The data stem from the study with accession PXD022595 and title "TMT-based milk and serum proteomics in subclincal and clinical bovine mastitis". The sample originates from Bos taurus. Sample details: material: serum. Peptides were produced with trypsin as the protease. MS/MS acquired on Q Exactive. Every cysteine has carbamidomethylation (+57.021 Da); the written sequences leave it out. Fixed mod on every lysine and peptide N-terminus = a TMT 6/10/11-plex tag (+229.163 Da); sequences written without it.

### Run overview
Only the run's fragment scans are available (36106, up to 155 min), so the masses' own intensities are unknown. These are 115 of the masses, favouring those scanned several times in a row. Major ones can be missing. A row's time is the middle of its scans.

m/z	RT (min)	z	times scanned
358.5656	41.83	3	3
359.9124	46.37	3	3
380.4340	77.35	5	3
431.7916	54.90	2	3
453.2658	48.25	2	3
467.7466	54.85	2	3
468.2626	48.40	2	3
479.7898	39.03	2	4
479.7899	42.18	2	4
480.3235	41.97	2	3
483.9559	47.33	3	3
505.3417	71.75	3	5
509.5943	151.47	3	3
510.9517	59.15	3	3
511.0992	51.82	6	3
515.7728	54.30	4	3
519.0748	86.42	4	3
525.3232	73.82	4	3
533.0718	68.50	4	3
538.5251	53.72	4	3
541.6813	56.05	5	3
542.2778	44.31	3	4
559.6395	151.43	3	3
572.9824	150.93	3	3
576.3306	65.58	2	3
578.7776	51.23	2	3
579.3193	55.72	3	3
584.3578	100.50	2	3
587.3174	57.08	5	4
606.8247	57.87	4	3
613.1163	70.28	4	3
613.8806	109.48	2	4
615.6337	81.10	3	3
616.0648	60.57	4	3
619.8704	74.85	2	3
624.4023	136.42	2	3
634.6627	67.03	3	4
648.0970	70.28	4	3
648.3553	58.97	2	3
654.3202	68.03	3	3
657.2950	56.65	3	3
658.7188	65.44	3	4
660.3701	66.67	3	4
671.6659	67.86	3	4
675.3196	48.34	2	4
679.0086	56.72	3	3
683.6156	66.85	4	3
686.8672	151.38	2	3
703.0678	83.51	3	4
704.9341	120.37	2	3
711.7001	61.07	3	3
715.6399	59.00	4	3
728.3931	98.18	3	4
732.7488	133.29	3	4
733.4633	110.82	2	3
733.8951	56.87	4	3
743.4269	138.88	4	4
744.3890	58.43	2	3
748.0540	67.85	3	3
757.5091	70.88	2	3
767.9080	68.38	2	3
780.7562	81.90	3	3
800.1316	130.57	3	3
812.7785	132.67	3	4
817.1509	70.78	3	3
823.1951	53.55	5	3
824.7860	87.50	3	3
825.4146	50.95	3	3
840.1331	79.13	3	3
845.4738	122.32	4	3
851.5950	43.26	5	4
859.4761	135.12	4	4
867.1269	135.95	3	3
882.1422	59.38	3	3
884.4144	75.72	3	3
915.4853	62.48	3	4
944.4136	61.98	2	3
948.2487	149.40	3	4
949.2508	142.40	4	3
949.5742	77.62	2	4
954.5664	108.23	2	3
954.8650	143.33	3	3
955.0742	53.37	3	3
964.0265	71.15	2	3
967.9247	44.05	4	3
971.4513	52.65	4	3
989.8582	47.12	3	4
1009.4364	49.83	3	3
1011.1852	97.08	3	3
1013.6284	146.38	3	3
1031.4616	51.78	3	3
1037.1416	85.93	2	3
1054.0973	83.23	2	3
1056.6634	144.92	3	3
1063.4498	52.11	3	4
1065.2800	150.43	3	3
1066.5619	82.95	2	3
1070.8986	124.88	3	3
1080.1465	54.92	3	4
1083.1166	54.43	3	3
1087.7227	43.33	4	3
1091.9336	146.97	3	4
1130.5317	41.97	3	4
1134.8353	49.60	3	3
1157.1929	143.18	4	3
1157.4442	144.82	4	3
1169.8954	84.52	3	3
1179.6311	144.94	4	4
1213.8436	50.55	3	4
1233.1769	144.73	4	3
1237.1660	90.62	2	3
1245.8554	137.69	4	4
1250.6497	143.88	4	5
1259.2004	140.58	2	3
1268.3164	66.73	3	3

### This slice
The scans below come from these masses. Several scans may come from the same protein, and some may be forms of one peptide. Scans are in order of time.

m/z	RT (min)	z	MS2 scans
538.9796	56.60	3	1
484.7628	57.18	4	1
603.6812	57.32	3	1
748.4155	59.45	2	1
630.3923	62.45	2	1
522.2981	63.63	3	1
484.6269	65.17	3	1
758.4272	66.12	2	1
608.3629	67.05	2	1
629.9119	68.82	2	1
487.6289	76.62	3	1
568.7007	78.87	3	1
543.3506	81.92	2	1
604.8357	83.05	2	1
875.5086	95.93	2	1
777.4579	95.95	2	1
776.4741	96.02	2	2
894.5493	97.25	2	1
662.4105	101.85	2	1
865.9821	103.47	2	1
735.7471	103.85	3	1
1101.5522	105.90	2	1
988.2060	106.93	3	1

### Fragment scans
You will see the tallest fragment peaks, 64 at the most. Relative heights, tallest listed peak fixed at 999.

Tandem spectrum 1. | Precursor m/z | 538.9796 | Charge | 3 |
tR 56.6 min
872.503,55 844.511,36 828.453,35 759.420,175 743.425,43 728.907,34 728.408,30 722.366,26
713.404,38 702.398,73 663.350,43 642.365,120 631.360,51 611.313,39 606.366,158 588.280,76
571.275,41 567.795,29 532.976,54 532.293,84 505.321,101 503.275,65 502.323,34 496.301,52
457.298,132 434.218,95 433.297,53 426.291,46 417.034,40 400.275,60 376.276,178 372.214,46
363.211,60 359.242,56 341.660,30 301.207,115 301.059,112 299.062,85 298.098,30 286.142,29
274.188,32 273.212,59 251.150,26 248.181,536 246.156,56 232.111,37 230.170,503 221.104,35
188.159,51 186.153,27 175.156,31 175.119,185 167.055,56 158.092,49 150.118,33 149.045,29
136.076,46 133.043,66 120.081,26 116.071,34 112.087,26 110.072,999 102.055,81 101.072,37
Peak labels: 376.28 y1; 505.32 y2; 606.37 y3; 743.43 y4; 372.21 y4(2+); 532.29 b3; 631.36 b4; 702.40 b5; 759.42 b6; 872.50 b7; 363.21 y4-H2O(2+); 844.51 a7; 532.98 parent-H2O(3+); 102.06 Imm-E; 110.07 Imm-H; 230.17 whole tag
Likeliest peptide: SNTVAGIHTEK
Assignment confidence: confident, 99%
From: Apolipoprotein B (APOB, E1BNR0)

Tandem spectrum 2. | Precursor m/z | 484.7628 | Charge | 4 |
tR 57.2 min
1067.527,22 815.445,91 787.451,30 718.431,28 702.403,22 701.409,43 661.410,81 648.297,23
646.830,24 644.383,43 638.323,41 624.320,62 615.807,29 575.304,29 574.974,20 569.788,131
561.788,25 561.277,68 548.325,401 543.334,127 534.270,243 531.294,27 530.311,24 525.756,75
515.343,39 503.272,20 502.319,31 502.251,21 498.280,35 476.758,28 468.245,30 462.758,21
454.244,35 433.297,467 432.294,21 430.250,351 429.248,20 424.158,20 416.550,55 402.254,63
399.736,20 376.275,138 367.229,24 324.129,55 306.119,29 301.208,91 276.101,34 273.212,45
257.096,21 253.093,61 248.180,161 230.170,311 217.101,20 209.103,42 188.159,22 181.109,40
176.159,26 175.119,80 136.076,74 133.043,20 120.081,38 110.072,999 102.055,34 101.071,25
Peak labels: 376.28 y1; 433.30 y2; 548.33 y3; 661.41 y4; 399.74 y5(2+); 646.83 y10(2+); 301.21 b1; 430.25 b2; 543.33 b3; 644.38 b4; 701.41 b5; 815.45 b6; 476.76 b7(2+); 1067.53 b8; 534.27 b8(2+); 569.79 b9(2+); 638.32 b10(2+); 530.31 y3-H2O; 531.29 y3-NH3; 468.25 b7-NH3(2+); 525.76 b8-NH3(2+); 561.28 b9-NH3(2+); 273.21 a1; 402.25 a2; 515.34 a3; 787.45 a6; 181.11 internal AH-CO; 209.10 internal AH; 253.09 internal HD; 324.13 internal HDA; 424.16 internal GNHD; 102.06 Imm-E; 110.07 Imm-H; 230.17 whole tag
Likeliest peptide: AEITGNHDAHLN[Deamidated]GK
Assignment confidence: confident, 99%
From: Apolipoprotein B (APOB, E1BNR0)

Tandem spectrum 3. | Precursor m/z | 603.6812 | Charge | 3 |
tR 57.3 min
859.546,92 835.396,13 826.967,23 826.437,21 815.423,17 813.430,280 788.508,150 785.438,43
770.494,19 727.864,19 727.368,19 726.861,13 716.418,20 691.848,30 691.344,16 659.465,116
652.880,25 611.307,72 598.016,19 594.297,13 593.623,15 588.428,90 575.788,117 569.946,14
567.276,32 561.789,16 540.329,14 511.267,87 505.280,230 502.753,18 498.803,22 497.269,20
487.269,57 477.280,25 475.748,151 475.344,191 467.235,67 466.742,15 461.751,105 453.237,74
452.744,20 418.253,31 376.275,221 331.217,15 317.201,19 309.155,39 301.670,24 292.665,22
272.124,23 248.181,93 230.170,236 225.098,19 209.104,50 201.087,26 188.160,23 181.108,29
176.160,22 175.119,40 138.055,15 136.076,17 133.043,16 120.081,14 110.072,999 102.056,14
Peak labels: 376.28 y1; 475.34 y2; 588.43 y3; 659.47 y4; 788.51 y5; 859.55 y6; 498.80 y7(2+); 652.88 y10(2+); 317.20 b1; 418.25 b2; 505.28 b3; 813.43 b6; 475.75 b7(2+); 511.27 b8(2+); 575.79 b9(2+); 611.31 b10(2+); 770.49 y5-H2O; 487.27 b3-H2O; 466.74 b7-H2O(2+); 467.24 b7-NH3(2+); 502.75 b8-NH3(2+); 567.28 b9-NH3(2+); 785.44 a6; 181.11 internal HA-CO; 201.09 internal AE; 209.10 internal HA; 272.12 internal AEA; 309.16 internal PPN; 102.06 Imm-E; 110.07 Imm-H; 230.17 whole tag
Likeliest peptide: STSPPNHAEAIVK
Assignment confidence: confident, 99%
From: Apolipoprotein B (APOB, E1BNR0)

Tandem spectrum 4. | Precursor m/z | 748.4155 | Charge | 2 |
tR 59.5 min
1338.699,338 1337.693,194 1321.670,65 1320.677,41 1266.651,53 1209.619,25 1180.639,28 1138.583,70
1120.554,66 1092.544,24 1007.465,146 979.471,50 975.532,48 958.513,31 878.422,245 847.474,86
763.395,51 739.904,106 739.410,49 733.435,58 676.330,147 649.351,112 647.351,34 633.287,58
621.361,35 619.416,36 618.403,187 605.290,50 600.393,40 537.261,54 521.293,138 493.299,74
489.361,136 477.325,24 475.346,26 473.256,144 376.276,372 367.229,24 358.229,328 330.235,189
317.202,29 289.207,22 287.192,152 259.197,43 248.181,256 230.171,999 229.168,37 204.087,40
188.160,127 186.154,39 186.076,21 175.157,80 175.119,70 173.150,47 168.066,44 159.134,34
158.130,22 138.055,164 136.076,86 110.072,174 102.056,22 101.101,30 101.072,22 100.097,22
Peak labels: 376.28 y1; 489.36 y2; 618.40 y3; 733.44 y4; 847.47 y5; 975.53 y6; 287.19 b1; 358.23 b2; 521.29 b3; 649.35 b4; 763.40 b5; 878.42 b6; 1007.47 b7; 1120.55 b8; 600.39 y3-H2O; 958.51 y6-NH3; 259.20 a1; 330.24 a2; 493.30 a3; 621.36 a4; 979.47 a7; 739.41 parent-H2O(2+); 739.90 parent-NH3(2+); 101.07 Imm-Q; 102.06 Imm-E; 136.08 Imm-Y; 230.17 whole tag
Likeliest peptide: GAYQNDEIK
Assignment confidence: confident, 99%
From: Apolipoprotein B (APOB, E1BNR0)

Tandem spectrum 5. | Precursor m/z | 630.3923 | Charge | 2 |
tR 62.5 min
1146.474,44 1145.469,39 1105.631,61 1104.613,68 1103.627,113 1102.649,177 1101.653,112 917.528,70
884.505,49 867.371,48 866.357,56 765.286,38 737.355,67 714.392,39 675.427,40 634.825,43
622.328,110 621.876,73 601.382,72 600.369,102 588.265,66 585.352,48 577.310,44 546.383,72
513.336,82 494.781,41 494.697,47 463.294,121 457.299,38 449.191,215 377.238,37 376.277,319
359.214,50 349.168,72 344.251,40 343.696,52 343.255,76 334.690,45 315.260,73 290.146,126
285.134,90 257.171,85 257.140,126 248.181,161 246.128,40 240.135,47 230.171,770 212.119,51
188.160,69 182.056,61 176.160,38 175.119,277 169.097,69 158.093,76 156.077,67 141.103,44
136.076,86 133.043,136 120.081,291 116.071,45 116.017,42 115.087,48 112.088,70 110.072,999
Peak labels: 376.28 y1; 546.38 y3; 675.43 y4; 917.53 y6; 343.26 b1; 457.30 b2; 585.35 b3; 884.51 b6; 315.26 a1; 621.88 parent-NH3(2+); 230.17 whole tag
Likeliest peptide: INQEGLK
Assignment confidence: fairly confident, 90%
From: Apolipoprotein B (APOB, E1BNR0)

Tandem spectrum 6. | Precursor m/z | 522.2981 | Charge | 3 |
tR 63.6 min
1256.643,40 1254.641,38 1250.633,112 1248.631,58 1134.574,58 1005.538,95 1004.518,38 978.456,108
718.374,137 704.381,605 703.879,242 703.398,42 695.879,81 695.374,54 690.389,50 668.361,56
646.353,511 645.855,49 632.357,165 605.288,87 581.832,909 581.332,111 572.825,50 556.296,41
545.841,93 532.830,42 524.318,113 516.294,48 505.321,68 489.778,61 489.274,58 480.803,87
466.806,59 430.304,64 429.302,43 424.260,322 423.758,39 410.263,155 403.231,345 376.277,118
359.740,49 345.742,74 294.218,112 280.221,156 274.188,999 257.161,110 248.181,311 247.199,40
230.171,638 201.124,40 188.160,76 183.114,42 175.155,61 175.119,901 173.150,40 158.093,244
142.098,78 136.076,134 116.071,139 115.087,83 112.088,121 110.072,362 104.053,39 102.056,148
Peak labels: 175.12 y1; 274.19 y2; 403.23 y3; 605.29 y5; 718.37 y6; 978.46 y8; 294.22 b1(2+); 359.74 b2(2+); 424.26 b3(2+); 480.80 b4(2+); 524.32 b5(2+); 581.83 b6(2+); 646.35 b7(2+); 158.09 y1-NH3; 257.16 y2-NH3; 572.83 b6-H2O(2+); 516.29 parent-H2O(3+); 183.11 internal LS-H2O; 201.12 internal LS; 102.06 Imm-E; 104.05 Imm-M; 112.09 Imm-R-NH3; 230.17 whole tag
Likeliest peptide: KMELSDEVR
Assignment confidence: confident, 99%
From: Apolipoprotein B (APOB, E1BNR0)

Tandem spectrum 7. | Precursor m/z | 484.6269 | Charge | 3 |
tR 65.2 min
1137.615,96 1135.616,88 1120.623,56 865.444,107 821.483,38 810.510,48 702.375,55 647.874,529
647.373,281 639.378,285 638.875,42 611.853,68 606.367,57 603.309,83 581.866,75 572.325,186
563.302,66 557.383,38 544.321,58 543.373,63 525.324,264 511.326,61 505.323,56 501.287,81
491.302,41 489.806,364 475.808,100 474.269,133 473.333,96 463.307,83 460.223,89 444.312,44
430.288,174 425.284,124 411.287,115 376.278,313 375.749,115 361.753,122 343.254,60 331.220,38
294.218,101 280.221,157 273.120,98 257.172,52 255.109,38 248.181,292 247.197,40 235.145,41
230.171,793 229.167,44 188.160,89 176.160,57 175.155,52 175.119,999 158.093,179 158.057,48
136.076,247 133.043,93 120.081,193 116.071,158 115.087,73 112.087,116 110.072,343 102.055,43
Peak labels: 175.12 y1; 474.27 y4; 603.31 y5; 702.38 y6; 865.44 y7; 294.22 b1(2+); 375.75 b2(2+); 425.28 b3(2+); 489.81 b4(2+); 525.32 b5(2+); 581.87 b6(2+); 639.38 b7(2+); 158.09 y1-NH3; 273.12 y2-NH3; 102.06 Imm-E; 112.09 Imm-R-NH3; 136.08 Imm-Y; 230.17 whole tag
Likeliest peptide: KYVEALDR
Assignment confidence: confident, 99%
From: Apolipoprotein B (APOB, E1BNR0)

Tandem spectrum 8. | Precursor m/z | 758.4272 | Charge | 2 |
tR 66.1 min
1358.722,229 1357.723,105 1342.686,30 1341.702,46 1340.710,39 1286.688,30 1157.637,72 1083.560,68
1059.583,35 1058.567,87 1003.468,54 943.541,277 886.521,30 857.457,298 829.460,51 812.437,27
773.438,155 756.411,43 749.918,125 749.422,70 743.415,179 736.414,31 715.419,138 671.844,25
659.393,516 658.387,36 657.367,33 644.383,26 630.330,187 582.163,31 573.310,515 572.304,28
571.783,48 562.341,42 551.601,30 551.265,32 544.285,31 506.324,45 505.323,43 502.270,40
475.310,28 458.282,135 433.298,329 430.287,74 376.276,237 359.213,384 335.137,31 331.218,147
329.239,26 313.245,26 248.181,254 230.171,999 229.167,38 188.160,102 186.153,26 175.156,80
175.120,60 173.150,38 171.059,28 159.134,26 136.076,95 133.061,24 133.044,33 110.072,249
Peak labels: 376.28 y1; 433.30 y2; 562.34 y3; 659.39 y4; 773.44 y5; 886.52 y6; 943.54 y7; 1058.57 y8; 1157.64 y9; 359.21 b1; 458.28 b2; 573.31 b3; 630.33 b4; 743.42 b5; 857.46 b6; 1083.56 b8; 756.41 y5-NH3; 331.22 a1; 430.29 a2; 715.42 a5; 829.46 a6; 749.42 parent-H2O(2+); 749.92 parent-NH3(2+); 230.17 whole tag
Likeliest peptide: EVDGLNPEGK
Assignment confidence: confident, 99%
From: Apolipoprotein B (APOB, E1BNR0)

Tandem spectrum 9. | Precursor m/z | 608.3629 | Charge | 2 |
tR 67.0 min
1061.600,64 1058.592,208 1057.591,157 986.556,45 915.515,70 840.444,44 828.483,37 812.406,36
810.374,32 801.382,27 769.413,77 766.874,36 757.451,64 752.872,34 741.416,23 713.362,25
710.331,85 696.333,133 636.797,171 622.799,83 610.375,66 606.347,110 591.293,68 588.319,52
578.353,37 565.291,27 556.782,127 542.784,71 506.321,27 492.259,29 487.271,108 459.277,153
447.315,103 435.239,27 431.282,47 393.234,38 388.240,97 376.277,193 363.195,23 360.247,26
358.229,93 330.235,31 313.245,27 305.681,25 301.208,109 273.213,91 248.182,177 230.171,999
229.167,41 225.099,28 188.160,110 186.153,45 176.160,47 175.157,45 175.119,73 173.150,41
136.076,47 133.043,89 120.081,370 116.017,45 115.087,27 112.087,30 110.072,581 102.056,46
Peak labels: 376.28 y1; 447.32 y2; 610.38 y3; 757.45 y4; 828.48 y5; 915.52 y6; 301.21 b1; 388.24 b2; 459.28 b3; 606.35 b4; 769.41 b5; 840.44 b6; 273.21 a1; 360.25 a2; 431.28 a3; 578.35 a4; 741.42 a5; 120.08 Imm-F; 136.08 Imm-Y; 230.17 whole tag
Likeliest peptide: ASAFYAK
Assignment confidence: confident, 99%
From: Apolipoprotein B (APOB, E1BNR0)

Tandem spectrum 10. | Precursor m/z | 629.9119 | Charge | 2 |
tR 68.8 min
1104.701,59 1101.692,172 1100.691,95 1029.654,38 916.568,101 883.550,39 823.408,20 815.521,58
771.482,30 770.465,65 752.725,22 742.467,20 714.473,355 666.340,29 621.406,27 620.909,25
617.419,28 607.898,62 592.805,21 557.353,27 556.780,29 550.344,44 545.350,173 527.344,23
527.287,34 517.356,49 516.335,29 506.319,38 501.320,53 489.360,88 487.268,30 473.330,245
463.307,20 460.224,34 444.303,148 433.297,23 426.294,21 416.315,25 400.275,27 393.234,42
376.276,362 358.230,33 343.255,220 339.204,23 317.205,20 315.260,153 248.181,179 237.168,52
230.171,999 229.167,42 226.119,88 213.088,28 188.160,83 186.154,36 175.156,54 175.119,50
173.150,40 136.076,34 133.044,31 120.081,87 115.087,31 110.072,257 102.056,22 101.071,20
Peak labels: 376.28 y1; 489.36 y2; 617.42 y3; 714.47 y4; 815.52 y5; 916.57 y6; 343.26 b1; 444.30 b2; 545.35 b3; 770.47 b5; 883.55 b6; 426.29 b2-H2O; 527.34 b3-H2O; 315.26 a1; 517.36 a3; 742.47 a5; 620.91 parent-H2O(2+); 339.20 internal PQI; 101.07 Imm-Q; 230.17 whole tag; 621.41 parent-H2O(2+) 13C
Likeliest peptide: LTTPQIK
Assignment confidence: confident, 99%
From: Apolipoprotein B (APOB, E1BNR0)

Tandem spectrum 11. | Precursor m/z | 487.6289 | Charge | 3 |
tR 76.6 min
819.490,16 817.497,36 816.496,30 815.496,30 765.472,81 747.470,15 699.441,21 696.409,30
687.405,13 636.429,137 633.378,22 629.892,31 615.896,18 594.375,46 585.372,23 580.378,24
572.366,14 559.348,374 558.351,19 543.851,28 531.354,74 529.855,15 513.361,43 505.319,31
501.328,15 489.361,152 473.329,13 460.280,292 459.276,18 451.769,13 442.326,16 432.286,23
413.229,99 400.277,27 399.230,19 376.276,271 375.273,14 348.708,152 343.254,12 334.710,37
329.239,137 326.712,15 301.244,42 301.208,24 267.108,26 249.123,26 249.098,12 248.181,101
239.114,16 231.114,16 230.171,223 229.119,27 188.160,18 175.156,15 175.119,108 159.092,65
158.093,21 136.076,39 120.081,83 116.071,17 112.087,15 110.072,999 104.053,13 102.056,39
Peak labels: 376.28 y1; 489.36 y2; 636.43 y3; 765.47 y4; 451.77 y5(2+); 329.24 b1; 460.28 b2; 559.35 b3; 696.41 b4; 348.71 b4(2+); 413.23 b5(2+); 301.24 a1; 432.29 a2; 531.35 a3; 239.11 internal HE-CO; 249.10 internal HE-H2O; 267.11 internal HE; 102.06 Imm-E; 104.05 Imm-M; 110.07 Imm-H; 120.08 Imm-F; 230.17 whole tag
Likeliest peptide: VMVHEFIK
Assignment confidence: confident, 99%
From: Apolipoprotein B (APOB, E1BNR0)

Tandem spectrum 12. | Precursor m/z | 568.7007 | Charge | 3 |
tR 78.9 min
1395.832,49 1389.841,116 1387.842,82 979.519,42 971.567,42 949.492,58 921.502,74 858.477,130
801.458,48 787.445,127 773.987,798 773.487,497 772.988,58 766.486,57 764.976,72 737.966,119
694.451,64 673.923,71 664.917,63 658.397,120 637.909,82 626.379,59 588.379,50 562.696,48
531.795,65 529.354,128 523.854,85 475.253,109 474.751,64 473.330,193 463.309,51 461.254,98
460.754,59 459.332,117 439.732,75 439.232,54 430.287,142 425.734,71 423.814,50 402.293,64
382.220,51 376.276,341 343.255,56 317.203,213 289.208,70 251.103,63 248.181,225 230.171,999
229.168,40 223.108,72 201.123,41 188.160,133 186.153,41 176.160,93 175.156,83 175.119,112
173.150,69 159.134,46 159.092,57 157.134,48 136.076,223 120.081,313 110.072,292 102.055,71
Peak labels: 376.28 y1; 423.81 y3(2+); 459.33 y4(2+); 523.85 y5(2+); 588.38 y6(2+); 637.91 y7(2+); 694.45 y8(2+); 317.20 b1; 430.29 b2; 529.35 b3; 658.40 b4; 787.45 b5; 858.48 b6; 971.57 b7; 664.92 b8(2+); 289.21 a1; 402.29 a2; 562.70 parent-H2O(3+); 102.06 Imm-E; 230.17 whole tag
Likeliest peptide: SLVEEALKK
Assignment confidence: confident, 99%
From: Apolipoprotein B (APOB, E1BNR0)

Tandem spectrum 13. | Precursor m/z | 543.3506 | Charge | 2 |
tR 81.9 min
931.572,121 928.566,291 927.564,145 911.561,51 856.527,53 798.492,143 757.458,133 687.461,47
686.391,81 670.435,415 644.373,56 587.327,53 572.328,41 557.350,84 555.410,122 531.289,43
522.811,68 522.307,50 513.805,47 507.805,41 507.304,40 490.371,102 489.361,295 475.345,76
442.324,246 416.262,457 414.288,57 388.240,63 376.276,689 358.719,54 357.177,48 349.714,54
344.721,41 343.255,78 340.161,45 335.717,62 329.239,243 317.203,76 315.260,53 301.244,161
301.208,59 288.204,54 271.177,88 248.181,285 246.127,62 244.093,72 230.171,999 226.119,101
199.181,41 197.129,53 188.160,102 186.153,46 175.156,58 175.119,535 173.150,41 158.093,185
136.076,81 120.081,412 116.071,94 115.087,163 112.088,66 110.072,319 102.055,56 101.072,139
Peak labels: 175.12 y1; 288.20 y2; 416.26 y3; 531.29 y4; 644.37 y5; 757.46 y6; 329.24 b1; 442.32 b2; 555.41 b3; 670.44 b4; 798.49 b5; 158.09 y1-NH3; 271.18 y2-NH3; 301.24 a1; 357.18 internal LDQ; 101.07 Imm-Q; 112.09 Imm-R-NH3; 230.17 whole tag
Likeliest peptide: VLLDQLR
Assignment confidence: fairly confident, 95%
From: Apolipoprotein B (APOB, E1BNR0)

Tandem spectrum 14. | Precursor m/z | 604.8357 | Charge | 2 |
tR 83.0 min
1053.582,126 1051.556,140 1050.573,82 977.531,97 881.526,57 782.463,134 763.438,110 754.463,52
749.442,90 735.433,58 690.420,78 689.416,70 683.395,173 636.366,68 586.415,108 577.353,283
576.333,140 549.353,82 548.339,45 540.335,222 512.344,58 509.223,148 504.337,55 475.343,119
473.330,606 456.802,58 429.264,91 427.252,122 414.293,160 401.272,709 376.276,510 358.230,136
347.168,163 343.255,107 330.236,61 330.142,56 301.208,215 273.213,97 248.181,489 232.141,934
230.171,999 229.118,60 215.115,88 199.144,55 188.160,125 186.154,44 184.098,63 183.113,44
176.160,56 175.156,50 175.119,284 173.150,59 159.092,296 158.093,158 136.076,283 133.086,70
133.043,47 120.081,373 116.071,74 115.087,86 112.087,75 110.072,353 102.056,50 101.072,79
Peak labels: 175.12 y1; 232.14 y2; 347.17 y3; 301.21 b1; 414.29 b2; 577.35 b3; 763.44 b4; 977.53 b6; 158.09 y1-NH3; 215.12 y2-NH3; 330.14 y3-NH3; 273.21 a1; 112.09 Imm-R-NH3; 136.08 Imm-Y; 159.09 Imm-W; 230.17 whole tag
Likeliest peptide: ALYWVN[Deamidated]GR
Assignment confidence: confident, 99%
From: Apolipoprotein B (APOB, E1BNR0)

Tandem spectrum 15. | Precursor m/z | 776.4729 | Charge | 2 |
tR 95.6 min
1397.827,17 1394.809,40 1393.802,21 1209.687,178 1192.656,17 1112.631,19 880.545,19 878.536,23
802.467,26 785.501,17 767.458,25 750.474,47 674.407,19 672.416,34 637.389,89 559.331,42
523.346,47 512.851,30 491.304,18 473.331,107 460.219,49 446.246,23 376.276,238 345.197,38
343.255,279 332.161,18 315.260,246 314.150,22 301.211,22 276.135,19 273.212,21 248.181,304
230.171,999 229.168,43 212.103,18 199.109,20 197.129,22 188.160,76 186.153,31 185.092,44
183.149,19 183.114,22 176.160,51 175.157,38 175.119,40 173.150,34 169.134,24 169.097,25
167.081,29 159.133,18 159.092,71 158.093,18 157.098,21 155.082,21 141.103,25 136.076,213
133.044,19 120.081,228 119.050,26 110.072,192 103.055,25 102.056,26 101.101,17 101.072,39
Peak labels: 376.28 y1; 523.35 y2; 637.39 y3; 750.47 y4; 878.54 y5; 1112.63 y7; 1209.69 y8; 343.26 b1; 674.41 b4; 802.47 b5; 1192.66 y8-NH3; 315.26 a1; 767.46 parent-H2O(2+); 314.15 internal PSF-H2O; 332.16 internal PSF; 460.22 internal PSFQ; 101.07 Imm-Q; 120.08 Imm-F; 230.17 whole tag
Likeliest peptide: IPSFQINFK
Assignment confidence: confident, 99%
From: Apolipoprotein B (APOB, E1BNR0)

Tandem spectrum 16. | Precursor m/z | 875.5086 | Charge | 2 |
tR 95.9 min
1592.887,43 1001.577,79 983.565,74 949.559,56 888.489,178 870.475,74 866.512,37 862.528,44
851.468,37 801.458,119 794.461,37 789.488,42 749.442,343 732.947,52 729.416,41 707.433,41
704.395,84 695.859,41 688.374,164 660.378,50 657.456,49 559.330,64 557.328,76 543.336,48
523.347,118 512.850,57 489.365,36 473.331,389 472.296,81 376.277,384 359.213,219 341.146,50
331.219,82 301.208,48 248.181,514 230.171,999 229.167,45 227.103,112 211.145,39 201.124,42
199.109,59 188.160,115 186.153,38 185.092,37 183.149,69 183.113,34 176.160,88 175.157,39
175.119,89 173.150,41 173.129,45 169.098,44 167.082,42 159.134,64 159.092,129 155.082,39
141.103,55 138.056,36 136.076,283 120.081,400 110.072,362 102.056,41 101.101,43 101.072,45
Peak labels: 376.28 y1; 523.35 y2; 749.44 y4; 862.53 y5; 949.56 y6; 359.21 b1; 472.30 b2; 559.33 b3; 688.37 b4; 801.46 b5; 888.49 b6; 1001.58 b7; 870.48 b6-H2O; 983.57 b7-H2O; 331.22 a1; 660.38 a4; 102.06 Imm-E; 120.08 Imm-F; 230.17 whole tag
Likeliest peptide: ELSELSLPEFK
Assignment confidence: confident, 99%
From: Apolipoprotein B (APOB, E1BNR0)

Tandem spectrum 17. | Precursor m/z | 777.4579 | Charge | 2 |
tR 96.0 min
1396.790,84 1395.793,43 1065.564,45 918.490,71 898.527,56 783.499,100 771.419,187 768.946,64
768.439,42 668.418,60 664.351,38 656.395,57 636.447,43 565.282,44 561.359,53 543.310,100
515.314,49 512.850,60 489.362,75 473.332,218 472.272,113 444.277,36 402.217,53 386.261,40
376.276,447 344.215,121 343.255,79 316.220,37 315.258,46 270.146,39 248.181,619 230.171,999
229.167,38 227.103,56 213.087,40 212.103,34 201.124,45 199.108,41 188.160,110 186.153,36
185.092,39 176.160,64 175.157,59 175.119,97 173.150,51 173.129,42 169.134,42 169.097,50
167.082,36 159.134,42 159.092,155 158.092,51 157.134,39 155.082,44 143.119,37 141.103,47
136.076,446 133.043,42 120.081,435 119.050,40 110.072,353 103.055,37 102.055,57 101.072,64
Peak labels: 376.28 y1; 489.36 y2; 783.50 y4; 898.53 y5; 344.22 b1; 472.27 b2; 543.31 b3; 656.40 b4; 771.42 b5; 918.49 b6; 1065.56 b7; 316.22 a1; 444.28 a2; 515.31 a3; 768.95 parent-NH3(2+); 101.07 Imm-Q; 120.08 Imm-F; 230.17 whole tag
Likeliest peptide: NQALDFFIK
Assignment confidence: confident, 99%
From: Apolipoprotein B (APOB, E1BNR0)

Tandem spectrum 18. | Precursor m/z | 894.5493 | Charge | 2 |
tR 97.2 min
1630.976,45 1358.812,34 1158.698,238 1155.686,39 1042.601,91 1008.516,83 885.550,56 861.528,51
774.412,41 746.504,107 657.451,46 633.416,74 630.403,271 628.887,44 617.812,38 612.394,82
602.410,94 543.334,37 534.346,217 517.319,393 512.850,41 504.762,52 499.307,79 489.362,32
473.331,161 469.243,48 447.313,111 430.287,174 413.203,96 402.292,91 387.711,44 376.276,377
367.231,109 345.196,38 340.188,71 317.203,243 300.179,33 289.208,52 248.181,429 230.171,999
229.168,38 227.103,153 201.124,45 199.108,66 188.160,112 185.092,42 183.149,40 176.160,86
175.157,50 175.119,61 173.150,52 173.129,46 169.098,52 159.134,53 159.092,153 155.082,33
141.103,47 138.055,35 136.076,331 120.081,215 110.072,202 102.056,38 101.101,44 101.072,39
Peak labels: 376.28 y1; 447.31 y2; 534.35 y3; 633.42 y4; 746.50 y5; 861.53 y6; 1158.70 y9; 1358.81 y11; 317.20 b1; 430.29 b2; 517.32 b3; 630.40 b4; 1042.60 b8; 1155.69 b9; 499.31 b3-H2O; 612.39 b4-H2O; 289.21 a1; 402.29 a2; 602.41 a4; 885.55 parent-H2O(2+); 413.20 internal PSLD; 230.17 whole tag
Likeliest peptide: SISLPSLDLVSAK
Assignment confidence: confident, 99%
From: Apolipoprotein B (APOB, E1BNR0)

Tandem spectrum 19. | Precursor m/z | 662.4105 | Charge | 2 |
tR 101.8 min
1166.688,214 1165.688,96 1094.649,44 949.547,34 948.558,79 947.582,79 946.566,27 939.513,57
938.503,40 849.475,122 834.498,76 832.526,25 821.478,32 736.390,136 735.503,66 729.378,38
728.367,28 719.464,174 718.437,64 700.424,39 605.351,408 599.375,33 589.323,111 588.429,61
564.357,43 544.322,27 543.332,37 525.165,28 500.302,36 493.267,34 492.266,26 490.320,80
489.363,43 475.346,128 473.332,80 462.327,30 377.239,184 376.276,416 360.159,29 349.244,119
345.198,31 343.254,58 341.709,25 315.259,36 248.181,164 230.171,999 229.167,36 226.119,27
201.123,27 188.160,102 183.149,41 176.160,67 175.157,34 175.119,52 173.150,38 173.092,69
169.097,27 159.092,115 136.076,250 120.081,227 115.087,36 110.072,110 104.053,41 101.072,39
Peak labels: 376.28 y1; 475.35 y2; 588.43 y3; 719.46 y4; 834.50 y5; 947.58 y6; 377.24 b1; 490.32 b2; 605.35 b3; 736.39 b4; 849.48 b5; 349.24 a1; 462.33 a2; 821.48 a5; 360.16 internal LDM; 104.05 Imm-M; 120.08 Imm-F; 230.17 whole tag
Likeliest peptide: FLDMLVK
Assignment confidence: confident, 99%
From: Apolipoprotein B (APOB, E1BNR0)

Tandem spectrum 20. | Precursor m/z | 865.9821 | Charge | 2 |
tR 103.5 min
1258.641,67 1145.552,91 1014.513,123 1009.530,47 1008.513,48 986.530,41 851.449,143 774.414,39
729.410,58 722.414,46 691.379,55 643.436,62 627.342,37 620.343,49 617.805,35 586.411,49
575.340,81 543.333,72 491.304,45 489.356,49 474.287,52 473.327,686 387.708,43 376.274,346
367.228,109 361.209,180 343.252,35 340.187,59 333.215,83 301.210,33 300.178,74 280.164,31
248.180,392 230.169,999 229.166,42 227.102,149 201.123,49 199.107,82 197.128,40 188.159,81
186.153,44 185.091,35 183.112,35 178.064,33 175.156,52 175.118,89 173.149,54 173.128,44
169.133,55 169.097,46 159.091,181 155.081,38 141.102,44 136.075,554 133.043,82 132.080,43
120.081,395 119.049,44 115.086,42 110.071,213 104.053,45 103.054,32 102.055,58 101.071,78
Peak labels: 376.27 y1; 473.33 y2; 586.41 y3; 361.21 b1; 575.34 b3; 722.41 b4; 851.45 b5; 1014.51 b6; 1145.55 b7; 1258.64 b8; 333.22 a1; 102.06 Imm-E; 104.05 Imm-M; 120.08 Imm-F; 136.08 Imm-Y; 230.17 whole tag
Likeliest peptide: MLTFEYMIPK
Assignment confidence: confident, 99%
From: Apolipoprotein B (APOB, E1BNR0)

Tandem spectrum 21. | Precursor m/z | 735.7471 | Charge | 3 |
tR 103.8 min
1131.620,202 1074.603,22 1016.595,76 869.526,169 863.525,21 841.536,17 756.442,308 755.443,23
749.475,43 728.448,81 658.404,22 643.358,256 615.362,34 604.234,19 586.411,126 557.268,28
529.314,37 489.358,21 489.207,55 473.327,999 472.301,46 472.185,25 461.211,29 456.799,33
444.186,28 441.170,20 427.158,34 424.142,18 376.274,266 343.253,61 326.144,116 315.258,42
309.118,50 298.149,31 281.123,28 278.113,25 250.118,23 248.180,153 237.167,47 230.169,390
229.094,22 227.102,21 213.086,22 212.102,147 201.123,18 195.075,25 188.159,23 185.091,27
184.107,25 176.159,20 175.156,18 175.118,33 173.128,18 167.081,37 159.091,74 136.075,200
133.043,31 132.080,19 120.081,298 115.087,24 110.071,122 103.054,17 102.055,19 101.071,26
Peak labels: 376.27 y1; 473.33 y2; 237.17 y2(2+); 586.41 y3; 749.48 y4; 1074.60 y7; 343.25 b1; 529.31 b3; 643.36 b4; 756.44 b5; 869.53 b6; 1016.60 b7; 1131.62 b8; 315.26 a1; 615.36 a4; 728.45 a5; 841.54 a6; 184.11 internal PN-CO; 185.09 internal DP-CO; 212.10 internal PN; 213.09 internal DP; 229.09 internal NN; 250.12 internal NY-CO; 278.11 internal NY; 326.14 internal PNN; 441.17 internal DPNN; 489.21 internal PNNY; 102.06 Imm-E; 120.08 Imm-F; 136.08 Imm-Y; 230.17 whole tag
Likeliest peptide: IEGNLIFDPNNYLPK
Assignment confidence: confident, 99%
From: Apolipoprotein B (APOB, E1BNR0)

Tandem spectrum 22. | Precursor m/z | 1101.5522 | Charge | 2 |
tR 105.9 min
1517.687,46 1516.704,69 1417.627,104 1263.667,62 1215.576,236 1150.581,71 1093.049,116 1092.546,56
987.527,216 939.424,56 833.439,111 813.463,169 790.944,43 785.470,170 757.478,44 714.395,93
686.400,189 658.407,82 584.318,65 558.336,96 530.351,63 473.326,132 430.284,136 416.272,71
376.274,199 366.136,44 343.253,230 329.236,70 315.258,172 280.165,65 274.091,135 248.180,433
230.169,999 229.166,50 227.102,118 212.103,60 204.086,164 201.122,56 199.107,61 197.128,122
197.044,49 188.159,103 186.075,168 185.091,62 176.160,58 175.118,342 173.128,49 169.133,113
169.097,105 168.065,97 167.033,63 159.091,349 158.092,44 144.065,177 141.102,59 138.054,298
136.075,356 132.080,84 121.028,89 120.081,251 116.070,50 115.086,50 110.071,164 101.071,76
Peak labels: 175.12 y1; 939.42 y7; 1215.58 y9; 1417.63 y11; 1516.70 y12; 343.25 b1; 430.28 b2; 558.34 b3; 686.40 b4; 785.47 b5; 987.53 b7; 1150.58 b8; 1263.67 b9; 158.09 y1-NH3; 315.26 a1; 530.35 a3; 658.41 a4; 757.48 a5; 1092.55 parent-H2O(2+); 1093.05 parent-NH3(2+); 101.07 Imm-Q; 120.08 Imm-F; 136.08 Imm-Y; 159.09 Imm-W; 230.17 whole tag
Likeliest peptide: LSQQVSDYLSTFNWER
Assignment confidence: confident, 99%
From: Apolipoprotein B (APOB, E1BNR0)

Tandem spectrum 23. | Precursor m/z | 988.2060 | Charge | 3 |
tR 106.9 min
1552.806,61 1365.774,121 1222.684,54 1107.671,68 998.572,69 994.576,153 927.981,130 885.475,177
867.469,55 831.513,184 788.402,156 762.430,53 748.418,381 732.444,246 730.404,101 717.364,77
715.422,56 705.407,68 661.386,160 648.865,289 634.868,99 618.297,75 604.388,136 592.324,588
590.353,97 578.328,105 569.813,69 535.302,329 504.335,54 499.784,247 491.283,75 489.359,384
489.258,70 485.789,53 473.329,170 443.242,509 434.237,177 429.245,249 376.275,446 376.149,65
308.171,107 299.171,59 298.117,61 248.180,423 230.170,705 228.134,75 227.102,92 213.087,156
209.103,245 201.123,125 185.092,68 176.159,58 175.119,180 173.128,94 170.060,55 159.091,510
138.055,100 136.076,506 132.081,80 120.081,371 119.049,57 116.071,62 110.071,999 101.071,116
Peak labels: 376.28 y1; 489.36 y2; 604.39 y3; 732.44 y4; 831.51 y5; 994.58 y6; 1222.68 y8; 1552.81 y11; 491.28 b2; 590.35 b3; 661.39 b4; 748.42 b5; 885.48 b6; 443.24 b6(2+); 499.78 b7(2+); 535.30 b8(2+); 592.32 b9(2+); 648.87 b10(2+); 705.41 b11(2+); 762.43 b12(2+); 927.98 b15(2+); 715.42 y4-NH3; 730.40 b5-H2O; 867.47 b6-H2O; 434.24 b6-H2O(2+); 228.13 internal NI; 299.17 internal IAN; 101.07 Imm-Q; 110.07 Imm-H; 120.08 Imm-F; 136.08 Imm-Y; 230.17 whole tag
Likeliest peptide: NFVASHIANILNSEDLYVQDLK as its M+1 isotope
Assignment confidence: confident, 99%
From: Apolipoprotein B (APOB, E1BNR0)

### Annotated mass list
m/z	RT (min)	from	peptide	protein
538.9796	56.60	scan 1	SNTVAGIHTEK	APOB
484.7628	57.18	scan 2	AEITGNHDAHLN[Deamidated]GK	APOB
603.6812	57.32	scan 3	STSPPNHAEAIVK	APOB
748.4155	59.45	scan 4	GAYQNDEIK	APOB
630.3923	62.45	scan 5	INQEGLK	APOB
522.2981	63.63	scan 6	KMELSDEVR	APOB
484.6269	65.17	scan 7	KYVEALDR	APOB
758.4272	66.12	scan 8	EVDGLNPEGK	APOB
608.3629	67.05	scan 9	ASAFYAK	APOB
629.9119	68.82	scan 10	LTTPQIK	APOB
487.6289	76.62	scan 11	VMVHEFIK	APOB
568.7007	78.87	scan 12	SLVEEALKK	APOB
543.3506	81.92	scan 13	VLLDQLR	APOB
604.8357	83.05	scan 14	ALYWVN[Deamidated]GR	APOB
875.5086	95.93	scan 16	ELSELSLPEFK	APOB
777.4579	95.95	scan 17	NQALDFFIK	APOB
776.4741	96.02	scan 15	IPSFQINFK	APOB
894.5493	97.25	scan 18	SISLPSLDLVSAK	APOB
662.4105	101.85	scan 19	FLDMLVK	APOB
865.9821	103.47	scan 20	MLTFEYMIPK	APOB
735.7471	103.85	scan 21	IEGNLIFDPNNYLPK	APOB
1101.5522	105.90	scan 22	LSQQVSDYLSTFNWER	APOB
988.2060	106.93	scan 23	NFVASHIANILNSEDLYVQDLK as its M+1 isotope	APOB

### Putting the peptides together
- Scans 1, 2, 3, 4, 5, 6, 7, 8, 9, 10, 11, 12, 13, 14, 15, 16, 17, 18, 19, 20, 21, 22 and 23: 23 peptides of Apolipoprotein B (APOB, E1BNR0). These scans cover residues 98-107, 312-324, 530-538, 588-618, 639-666, 715-722, 1489-1495, 1728-1734, 1826-1834, 2107-2130, 2287-2293, 2330-2337, 2410-2416, 2617-2625, 2845-2855, 3006-3019, 3133-3139, 3204-3212, 3258-3267 and 3303-3313 of its 4567 residues.